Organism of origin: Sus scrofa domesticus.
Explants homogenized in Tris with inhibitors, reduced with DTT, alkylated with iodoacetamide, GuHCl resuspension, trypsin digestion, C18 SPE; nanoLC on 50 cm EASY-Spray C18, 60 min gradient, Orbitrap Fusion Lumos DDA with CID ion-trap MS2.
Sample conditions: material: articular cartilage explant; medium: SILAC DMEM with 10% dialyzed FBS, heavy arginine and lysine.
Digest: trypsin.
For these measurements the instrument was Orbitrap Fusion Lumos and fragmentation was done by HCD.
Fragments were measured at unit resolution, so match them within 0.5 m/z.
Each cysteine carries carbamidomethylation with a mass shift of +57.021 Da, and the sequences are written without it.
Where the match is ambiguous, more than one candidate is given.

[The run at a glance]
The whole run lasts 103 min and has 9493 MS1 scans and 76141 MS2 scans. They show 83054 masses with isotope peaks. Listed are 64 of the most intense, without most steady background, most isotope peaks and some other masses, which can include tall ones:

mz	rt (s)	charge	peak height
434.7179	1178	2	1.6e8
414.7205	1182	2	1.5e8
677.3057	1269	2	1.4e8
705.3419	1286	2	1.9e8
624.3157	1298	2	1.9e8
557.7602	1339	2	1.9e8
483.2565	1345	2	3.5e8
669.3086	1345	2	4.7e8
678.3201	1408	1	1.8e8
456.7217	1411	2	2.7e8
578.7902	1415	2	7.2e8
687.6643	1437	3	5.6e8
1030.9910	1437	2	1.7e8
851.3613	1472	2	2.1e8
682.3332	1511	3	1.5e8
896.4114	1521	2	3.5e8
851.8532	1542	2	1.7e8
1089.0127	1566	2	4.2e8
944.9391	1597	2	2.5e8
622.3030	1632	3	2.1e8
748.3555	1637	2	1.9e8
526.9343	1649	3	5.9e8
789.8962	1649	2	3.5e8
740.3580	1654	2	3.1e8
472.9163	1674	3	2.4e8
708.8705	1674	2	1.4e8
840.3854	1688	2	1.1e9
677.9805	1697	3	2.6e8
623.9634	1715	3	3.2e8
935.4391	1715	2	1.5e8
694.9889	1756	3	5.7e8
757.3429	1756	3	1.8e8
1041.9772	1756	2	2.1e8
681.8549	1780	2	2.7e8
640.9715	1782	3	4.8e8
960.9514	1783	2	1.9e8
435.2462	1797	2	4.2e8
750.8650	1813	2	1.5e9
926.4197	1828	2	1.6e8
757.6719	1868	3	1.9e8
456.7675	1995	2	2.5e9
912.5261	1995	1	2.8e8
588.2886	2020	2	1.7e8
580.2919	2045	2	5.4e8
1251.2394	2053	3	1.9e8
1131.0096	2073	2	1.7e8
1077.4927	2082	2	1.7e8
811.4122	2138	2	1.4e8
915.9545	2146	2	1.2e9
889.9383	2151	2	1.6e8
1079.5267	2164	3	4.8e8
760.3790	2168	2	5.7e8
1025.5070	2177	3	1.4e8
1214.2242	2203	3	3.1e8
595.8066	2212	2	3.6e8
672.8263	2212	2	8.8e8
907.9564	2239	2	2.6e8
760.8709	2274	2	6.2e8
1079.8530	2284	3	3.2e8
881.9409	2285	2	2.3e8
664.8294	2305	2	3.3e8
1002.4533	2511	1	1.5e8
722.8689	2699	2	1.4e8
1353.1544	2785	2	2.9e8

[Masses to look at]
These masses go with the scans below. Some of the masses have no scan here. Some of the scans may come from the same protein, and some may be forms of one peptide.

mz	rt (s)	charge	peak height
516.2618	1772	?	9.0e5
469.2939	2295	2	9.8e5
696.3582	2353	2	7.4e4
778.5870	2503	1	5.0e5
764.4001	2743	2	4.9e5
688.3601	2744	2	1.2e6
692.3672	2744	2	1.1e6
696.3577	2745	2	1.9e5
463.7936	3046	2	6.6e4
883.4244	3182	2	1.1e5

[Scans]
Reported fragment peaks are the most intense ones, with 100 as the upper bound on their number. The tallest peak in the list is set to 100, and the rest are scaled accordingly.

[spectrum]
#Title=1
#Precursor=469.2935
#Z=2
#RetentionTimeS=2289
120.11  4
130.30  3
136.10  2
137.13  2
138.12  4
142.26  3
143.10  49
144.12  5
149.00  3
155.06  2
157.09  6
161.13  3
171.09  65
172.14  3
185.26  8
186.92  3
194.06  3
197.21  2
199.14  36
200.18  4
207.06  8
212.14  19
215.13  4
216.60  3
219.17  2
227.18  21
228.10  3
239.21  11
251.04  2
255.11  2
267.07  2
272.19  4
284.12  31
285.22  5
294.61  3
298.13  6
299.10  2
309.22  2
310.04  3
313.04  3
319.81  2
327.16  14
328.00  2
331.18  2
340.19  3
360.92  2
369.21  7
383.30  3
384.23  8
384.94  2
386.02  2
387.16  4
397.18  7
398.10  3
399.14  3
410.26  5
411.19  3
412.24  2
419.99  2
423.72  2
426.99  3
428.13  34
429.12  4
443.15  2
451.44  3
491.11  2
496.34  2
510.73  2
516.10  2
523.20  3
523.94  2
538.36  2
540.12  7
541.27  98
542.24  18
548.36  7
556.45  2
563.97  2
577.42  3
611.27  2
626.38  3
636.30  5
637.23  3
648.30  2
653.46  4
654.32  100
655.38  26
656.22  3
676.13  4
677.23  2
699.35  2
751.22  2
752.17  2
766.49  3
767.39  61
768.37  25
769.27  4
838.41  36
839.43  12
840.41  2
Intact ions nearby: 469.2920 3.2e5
Possible peptides:
#1 VAIIITDGK[+8.0142] - high
Protein: Collagen alpha-1(XII) chain (COL12A1, A0A4X1UX90)
Peak identities: 143.10 -> a2, 155.06 -> y1, 171.09 -> b2, 194.06 -> y2-H2O, 212.14 -> y2, 284.12 -> b3, 310.04 -> y3-NH3, 327.16 -> y3, 397.18 -> b4, 428.13 -> y4, 429.12 -> y4 M+1, 523.20 -> y5-H2O, 541.27 -> y5, 542.24 -> y5 M+1, 611.27 -> b6, 636.30 -> y6-H2O, 654.32 -> y6, 655.38 -> y6 M+1, 767.39 -> y7, 768.37 -> y7 M+1, 838.41 -> y8, 839.43 -> y8 M+1

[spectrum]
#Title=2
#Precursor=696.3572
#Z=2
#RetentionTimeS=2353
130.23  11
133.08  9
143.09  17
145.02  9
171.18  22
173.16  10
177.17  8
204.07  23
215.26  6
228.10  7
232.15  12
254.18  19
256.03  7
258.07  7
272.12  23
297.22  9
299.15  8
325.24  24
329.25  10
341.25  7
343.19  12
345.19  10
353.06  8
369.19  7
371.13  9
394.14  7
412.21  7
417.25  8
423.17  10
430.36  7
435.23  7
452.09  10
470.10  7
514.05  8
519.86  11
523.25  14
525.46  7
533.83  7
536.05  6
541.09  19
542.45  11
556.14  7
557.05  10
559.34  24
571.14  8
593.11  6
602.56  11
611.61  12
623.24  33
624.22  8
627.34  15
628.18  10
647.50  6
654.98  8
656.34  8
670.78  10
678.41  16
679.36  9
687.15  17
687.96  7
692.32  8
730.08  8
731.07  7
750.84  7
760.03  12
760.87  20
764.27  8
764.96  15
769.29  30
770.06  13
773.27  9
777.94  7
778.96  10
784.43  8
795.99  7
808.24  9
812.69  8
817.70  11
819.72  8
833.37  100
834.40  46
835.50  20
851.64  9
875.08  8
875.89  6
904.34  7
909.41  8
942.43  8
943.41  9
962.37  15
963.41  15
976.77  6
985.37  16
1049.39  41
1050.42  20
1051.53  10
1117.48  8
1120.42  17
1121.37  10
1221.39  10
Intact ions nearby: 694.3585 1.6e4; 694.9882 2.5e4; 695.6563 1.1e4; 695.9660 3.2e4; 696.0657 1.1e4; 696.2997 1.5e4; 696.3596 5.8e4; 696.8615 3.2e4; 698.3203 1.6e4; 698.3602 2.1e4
Possible peptides:
#1 GLTASEPISIM[+15.9949]EK - high
Protein: Collagen alpha-1(XII) chain (COL12A1, A0A4X1UX90)
Peak identities: 143.09 -> a2, 171.18 -> b2, 258.07 -> y2-H2O, 272.12 -> b3, 343.19 -> b4, 412.21 -> b5-H2O, 417.25 -> y7²⁺, 423.17 -> y3, 559.34 -> b6, 623.24 -> y5, 624.22 -> y5 M+1, 656.34 -> b7, 687.15 -> precursor-H2O²⁺, 769.29 -> b8, 833.37 -> y7, 834.40 -> y7 M+1, 962.37 -> y8, 1049.39 -> y9, 1050.42 -> y9 M+1, 1120.42 -> y10, 1121.37 -> y10 M+1, 1221.39 -> y11

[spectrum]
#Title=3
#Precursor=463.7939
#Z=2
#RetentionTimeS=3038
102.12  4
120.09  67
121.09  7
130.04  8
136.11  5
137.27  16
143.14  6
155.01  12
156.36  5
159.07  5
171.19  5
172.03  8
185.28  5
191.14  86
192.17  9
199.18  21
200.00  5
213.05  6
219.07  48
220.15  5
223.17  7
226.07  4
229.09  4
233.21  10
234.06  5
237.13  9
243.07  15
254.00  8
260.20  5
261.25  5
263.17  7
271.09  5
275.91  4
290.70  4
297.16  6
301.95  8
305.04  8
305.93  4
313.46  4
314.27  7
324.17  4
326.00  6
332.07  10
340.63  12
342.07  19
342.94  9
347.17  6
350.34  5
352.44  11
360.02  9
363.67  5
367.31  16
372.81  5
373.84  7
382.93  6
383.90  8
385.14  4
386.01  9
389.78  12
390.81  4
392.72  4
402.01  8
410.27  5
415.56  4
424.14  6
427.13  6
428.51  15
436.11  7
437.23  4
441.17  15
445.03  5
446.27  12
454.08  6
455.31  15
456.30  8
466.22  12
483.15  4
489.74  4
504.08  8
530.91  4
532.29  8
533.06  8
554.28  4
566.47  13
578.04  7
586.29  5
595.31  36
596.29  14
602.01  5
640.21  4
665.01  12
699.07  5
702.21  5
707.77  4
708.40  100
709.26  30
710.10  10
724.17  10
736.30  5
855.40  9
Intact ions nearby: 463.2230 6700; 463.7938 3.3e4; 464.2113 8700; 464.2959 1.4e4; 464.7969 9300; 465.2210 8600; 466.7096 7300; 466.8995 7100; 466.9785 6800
Possible peptides:
#1 AFLEVLVK[+8.0142] - high
Protein: Collagen alpha-1(XII) chain (COL12A1, A0A4X1UX90)
Peak identities: 120.09 -> immonium F, 155.01 -> y1, 191.14 -> a2, 219.07 -> b2, 237.13 -> y2-NH3, 332.07 -> b3, 367.31 -> y3, 466.22 -> y4, 532.29 -> a5, 595.31 -> y5, 596.29 -> y5 M+1, 708.40 -> y6, 709.26 -> y6 M+1, 855.40 -> y7

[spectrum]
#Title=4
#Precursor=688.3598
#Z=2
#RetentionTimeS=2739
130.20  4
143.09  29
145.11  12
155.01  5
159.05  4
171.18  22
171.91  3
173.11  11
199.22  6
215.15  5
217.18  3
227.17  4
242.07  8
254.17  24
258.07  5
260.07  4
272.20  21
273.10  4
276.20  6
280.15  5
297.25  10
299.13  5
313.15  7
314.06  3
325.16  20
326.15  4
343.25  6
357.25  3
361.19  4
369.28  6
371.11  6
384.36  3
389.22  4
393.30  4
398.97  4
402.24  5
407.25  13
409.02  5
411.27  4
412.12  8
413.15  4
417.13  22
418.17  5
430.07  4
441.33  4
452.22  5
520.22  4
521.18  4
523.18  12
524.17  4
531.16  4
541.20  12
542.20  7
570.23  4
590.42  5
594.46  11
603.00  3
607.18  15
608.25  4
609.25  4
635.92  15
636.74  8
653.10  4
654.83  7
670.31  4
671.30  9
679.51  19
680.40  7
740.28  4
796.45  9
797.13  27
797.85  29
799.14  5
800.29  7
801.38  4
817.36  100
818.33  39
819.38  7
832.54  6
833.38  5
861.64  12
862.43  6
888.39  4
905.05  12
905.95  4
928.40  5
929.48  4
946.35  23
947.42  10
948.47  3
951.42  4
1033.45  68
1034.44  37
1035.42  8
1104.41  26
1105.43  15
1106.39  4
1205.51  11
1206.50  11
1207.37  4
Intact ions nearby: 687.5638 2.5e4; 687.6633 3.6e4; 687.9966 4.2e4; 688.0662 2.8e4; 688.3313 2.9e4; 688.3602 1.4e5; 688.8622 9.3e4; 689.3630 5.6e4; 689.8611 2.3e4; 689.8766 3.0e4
Relative to scan 2, the neutral mass is about 15.99 Da lighter. Recurring here: that scan's b2, b3 and b4. Shifted by that mass: scan 2's y3 to 407.25, y5 to 607.18, y7 to 817.36, y8 to 946.35, y9 to 1033.45.
Possible peptides:
#1 GLTASEPISIMEK - high
Protein: Collagen alpha-1(XII) chain (COL12A1, A0A4X1UX90)
Peak identities: 143.09 -> a2, 171.18 -> b2, 254.17 -> b3-H2O, 258.07 -> y2-H2O, 272.20 -> b3, 276.20 -> y2, 325.16 -> b4-H2O, 343.25 -> b4, 402.24 -> a5, 407.25 -> y3, 412.12 -> b5-H2O, 430.07 -> b5, 520.22 -> y4, 541.20 -> b6-H2O, 594.46 -> y11-H2O²⁺, 607.18 -> y5, 608.25 -> y5 M+1, 679.51 -> precursor-H2O²⁺, 817.36 -> y7, 818.33 -> y7 M+1, 928.40 -> y8-H2O, 946.35 -> y8, 947.42 -> y8 M+1, 951.42 -> b10-H2O, 1033.45 -> y9, 1034.44 -> y9 M+1, 1104.41 -> y10, 1105.43 -> y10 M+1, 1205.51 -> y11

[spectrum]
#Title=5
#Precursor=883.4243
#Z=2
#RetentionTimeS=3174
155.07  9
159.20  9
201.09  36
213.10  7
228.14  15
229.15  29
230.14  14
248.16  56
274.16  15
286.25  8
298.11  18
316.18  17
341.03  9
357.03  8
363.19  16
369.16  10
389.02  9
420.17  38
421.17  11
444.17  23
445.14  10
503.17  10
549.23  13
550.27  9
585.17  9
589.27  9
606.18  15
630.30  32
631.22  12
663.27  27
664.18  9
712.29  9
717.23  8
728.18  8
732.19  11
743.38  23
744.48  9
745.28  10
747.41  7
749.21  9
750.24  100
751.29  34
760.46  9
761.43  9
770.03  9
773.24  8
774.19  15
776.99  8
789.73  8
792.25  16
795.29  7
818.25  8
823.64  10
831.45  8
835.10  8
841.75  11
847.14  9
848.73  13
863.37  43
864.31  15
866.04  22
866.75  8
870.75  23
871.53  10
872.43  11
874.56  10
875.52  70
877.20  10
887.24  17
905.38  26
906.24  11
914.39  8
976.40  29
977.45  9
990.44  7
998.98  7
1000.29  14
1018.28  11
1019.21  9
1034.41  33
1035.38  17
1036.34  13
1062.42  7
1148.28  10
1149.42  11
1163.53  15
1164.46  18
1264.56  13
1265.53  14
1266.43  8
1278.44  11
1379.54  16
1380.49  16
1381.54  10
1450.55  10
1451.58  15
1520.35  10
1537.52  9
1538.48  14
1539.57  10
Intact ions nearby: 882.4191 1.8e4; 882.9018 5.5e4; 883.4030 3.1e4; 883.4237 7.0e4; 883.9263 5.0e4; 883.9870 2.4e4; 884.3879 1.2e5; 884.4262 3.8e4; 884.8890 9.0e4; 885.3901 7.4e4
Possible peptides:
#1 DLSADTEYQISVSAMK[+8.0142] - high
Protein: Collagen alpha-1(XII) chain (COL12A1, A0A4X1UX90)
Peak identities: 155.07 -> y1, 201.09 -> a2, 229.15 -> b2, 286.25 -> y2, 298.11 -> b3-H2O, 316.18 -> b3, 357.03 -> y3, 369.16 -> b4-H2O, 444.17 -> y4, 445.14 -> y4 M+1, 585.17 -> b6-H2O, 630.30 -> y6, 631.22 -> y6 M+1, 732.19 -> b7, 743.38 -> y7, 744.48 -> y7 M+1, 874.56 -> precursor-H2O²⁺, 1034.41 -> y9, 1035.38 -> y9 M+1, 1163.53 -> y10, 1264.56 -> y11, 1379.54 -> y12, 1380.49 -> y12 M+1, 1450.55 -> y13, 1537.52 -> y14

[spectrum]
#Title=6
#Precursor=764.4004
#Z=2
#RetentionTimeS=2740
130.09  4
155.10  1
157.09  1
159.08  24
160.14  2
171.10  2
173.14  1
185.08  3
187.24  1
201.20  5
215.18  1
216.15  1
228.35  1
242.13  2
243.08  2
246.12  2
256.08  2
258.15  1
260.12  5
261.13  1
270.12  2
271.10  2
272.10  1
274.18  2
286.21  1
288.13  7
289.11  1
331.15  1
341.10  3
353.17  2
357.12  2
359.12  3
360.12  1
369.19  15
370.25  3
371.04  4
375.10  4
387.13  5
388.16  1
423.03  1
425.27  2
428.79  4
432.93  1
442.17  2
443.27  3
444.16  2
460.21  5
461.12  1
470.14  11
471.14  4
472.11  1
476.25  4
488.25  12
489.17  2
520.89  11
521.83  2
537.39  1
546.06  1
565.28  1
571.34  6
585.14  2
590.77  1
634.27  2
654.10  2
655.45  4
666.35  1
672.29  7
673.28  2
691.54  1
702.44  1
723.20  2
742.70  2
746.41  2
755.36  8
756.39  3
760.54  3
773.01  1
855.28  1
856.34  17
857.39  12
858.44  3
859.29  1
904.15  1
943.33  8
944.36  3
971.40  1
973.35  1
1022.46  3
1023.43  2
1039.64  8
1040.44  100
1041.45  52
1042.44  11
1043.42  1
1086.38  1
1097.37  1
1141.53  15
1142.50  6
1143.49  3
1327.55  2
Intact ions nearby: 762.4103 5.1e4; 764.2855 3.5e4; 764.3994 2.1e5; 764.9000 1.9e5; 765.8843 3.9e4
Possible peptides:
#1 LSWTPSPSPVTGYK[+8.0142] - high
Protein: Collagen alpha-1(XII) chain (COL12A1, A0A4X1UX90)
Peak identities: 159.08 -> immonium W, 201.20 -> b2, 357.12 -> y3-H2O, 359.12 -> a3, 369.19 -> b3-H2O, 370.25 -> b3-H2O M+1, 375.10 -> y3, 387.13 -> b3, 388.16 -> b3 M+1, 428.79 -> y8²⁺, 460.21 -> a4, 470.14 -> b4-H2O, 476.25 -> y4, 488.25 -> b4, 489.17 -> b4 M+1, 520.89 -> y10²⁺, 571.34 -> y11²⁺, 755.36 -> precursor-H2O²⁺, 856.34 -> b8 or y8, 943.33 -> y9, 944.36 -> y9 M+1, 1022.46 -> y10-H2O, 1040.44 -> y10, 1041.45 -> y10 M+1, 1141.53 -> y11, 1142.50 -> y11 M+1

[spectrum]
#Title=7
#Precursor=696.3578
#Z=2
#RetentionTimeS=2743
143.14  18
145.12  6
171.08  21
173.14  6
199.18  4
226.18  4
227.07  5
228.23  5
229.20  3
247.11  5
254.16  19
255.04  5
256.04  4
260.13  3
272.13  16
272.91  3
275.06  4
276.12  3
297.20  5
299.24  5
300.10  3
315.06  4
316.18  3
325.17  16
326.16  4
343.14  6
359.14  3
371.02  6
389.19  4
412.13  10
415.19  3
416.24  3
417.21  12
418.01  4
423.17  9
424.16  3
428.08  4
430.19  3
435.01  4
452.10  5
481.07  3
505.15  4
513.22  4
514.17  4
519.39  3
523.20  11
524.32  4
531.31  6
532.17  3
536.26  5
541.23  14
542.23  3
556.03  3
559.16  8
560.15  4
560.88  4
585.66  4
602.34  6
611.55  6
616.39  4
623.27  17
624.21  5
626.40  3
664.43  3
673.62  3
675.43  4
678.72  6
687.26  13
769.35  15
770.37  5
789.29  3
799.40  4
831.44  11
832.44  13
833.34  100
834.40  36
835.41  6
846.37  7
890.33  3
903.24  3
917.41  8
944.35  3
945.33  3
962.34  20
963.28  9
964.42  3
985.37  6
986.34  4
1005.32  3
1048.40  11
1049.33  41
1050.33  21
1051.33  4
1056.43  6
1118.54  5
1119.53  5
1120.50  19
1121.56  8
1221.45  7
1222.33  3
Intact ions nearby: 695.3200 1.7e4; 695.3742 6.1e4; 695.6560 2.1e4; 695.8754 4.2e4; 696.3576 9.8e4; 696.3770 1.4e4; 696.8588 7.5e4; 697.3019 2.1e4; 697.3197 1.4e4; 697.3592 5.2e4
The same precursor as scan 2, but 7 min later. The peaks in common include that scan's b8, y3, y5, y7, y7²⁺, y8, y9 and y10.
Possible peptides:
#1 GLTASEPISIM[+15.9949]EK - high
Protein: Collagen alpha-1(XII) chain (COL12A1, A0A4X1UX90)
Peak identities: 143.14 -> a2, 171.08 -> b2, 254.16 -> b3-H2O, 272.13 -> b3, 276.12 -> y2, 315.06 -> a4, 325.17 -> b4-H2O, 343.14 -> b4, 412.13 -> b5-H2O, 417.21 -> y7²⁺, 423.17 -> y3, 424.16 -> y3 M+1, 430.19 -> b5, 536.26 -> y4, 541.23 -> b6-H2O, 542.23 -> b6-H2O M+1, 559.16 -> b6, 560.15 -> b6 M+1, 623.27 -> y5, 624.21 -> y5 M+1, 687.26 -> precursor-H2O²⁺, 769.35 -> b8, 770.37 -> b8 M+1, 833.34 -> y7, 834.40 -> y7 M+1, 962.34 -> y8, 963.28 -> y8 M+1, 1049.33 -> y9, 1050.33 -> y9 M+1, 1120.50 -> y10, 1121.56 -> y10 M+1

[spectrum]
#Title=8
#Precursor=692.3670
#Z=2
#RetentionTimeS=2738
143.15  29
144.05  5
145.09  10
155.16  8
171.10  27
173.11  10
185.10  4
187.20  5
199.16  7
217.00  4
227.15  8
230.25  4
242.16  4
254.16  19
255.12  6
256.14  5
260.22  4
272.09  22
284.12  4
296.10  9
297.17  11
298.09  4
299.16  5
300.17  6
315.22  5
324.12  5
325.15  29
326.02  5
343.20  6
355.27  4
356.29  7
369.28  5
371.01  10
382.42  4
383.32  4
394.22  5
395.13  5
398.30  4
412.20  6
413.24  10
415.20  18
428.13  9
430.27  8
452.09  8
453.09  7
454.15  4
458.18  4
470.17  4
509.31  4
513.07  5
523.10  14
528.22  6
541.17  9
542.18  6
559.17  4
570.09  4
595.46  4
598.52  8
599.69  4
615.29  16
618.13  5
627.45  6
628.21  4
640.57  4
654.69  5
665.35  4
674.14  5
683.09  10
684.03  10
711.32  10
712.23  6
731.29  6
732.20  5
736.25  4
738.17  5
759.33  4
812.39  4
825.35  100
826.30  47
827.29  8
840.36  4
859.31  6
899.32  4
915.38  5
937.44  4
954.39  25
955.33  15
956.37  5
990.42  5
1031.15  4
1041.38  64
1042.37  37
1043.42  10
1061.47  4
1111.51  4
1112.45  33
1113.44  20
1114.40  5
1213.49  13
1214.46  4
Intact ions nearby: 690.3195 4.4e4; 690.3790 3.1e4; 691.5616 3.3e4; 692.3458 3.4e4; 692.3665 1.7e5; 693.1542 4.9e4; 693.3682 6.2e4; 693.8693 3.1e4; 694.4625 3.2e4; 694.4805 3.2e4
Relative to scan 4, the neutral mass is about 8.01 Da heavier. Shared peaks include scan 4's b2, b3, b4 and b5. Moved by the same mass: scan 4's y2 to 284.12, y3 to 415.20, y4 to 528.22, y5 to 615.29, y7 to 825.35.
Possible peptides:
#1 GLTASEPISIMEK[+8.0142] - high
Protein: Collagen alpha-1(XII) chain (COL12A1, A0A4X1UX90)
Peak identities: 143.15 -> a2, 155.16 -> y1, 171.10 -> b2, 254.16 -> b3-H2O, 272.09 -> b3, 284.12 -> y2, 325.15 -> b4-H2O, 343.20 -> b4, 412.20 -> b5-H2O, 413.24 -> y7²⁺, 415.20 -> y3, 430.27 -> b5, 528.22 -> y4, 541.17 -> b6-H2O, 559.17 -> b6, 615.29 -> y5, 683.09 -> precursor-H2O²⁺, 711.32 -> y6-NH3, 712.23 -> y6-NH3 M+1, 825.35 -> y7, 826.30 -> y7 M+1, 937.44 -> y8-NH3, 954.39 -> y8, 955.33 -> y8 M+1, 1041.38 -> y9, 1042.37 -> y9 M+1, 1112.45 -> y10, 1113.44 -> y10 M+1, 1213.49 -> y11, 1214.46 -> y11 M+1

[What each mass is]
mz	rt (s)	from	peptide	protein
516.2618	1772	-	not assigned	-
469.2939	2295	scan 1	VAIIITDGK[+8.0142]	COL12A1
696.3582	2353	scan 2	GLTASEPISIM[+15.9949]EK	COL12A1
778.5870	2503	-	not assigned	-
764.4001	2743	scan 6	LSWTPSPSPVTGYK[+8.0142]	COL12A1
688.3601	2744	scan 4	GLTASEPISIMEK	COL12A1
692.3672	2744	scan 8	GLTASEPISIMEK[+8.0142]	COL12A1
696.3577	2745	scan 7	GLTASEPISIM[+15.9949]EK	COL12A1
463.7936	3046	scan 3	AFLEVLVK[+8.0142]	COL12A1
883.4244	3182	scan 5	DLSADTEYQISVSAMK[+8.0142]	COL12A1

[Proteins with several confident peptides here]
- Scans 1, 2, 3, 4, 5, 6, 7 and 8: 5 peptides of Collagen alpha-1(XII) chain (COL12A1, A0A4X1UX90). These scans cover residues 245-253, 353-366, 394-422 and 462-469 of its 3120 residues.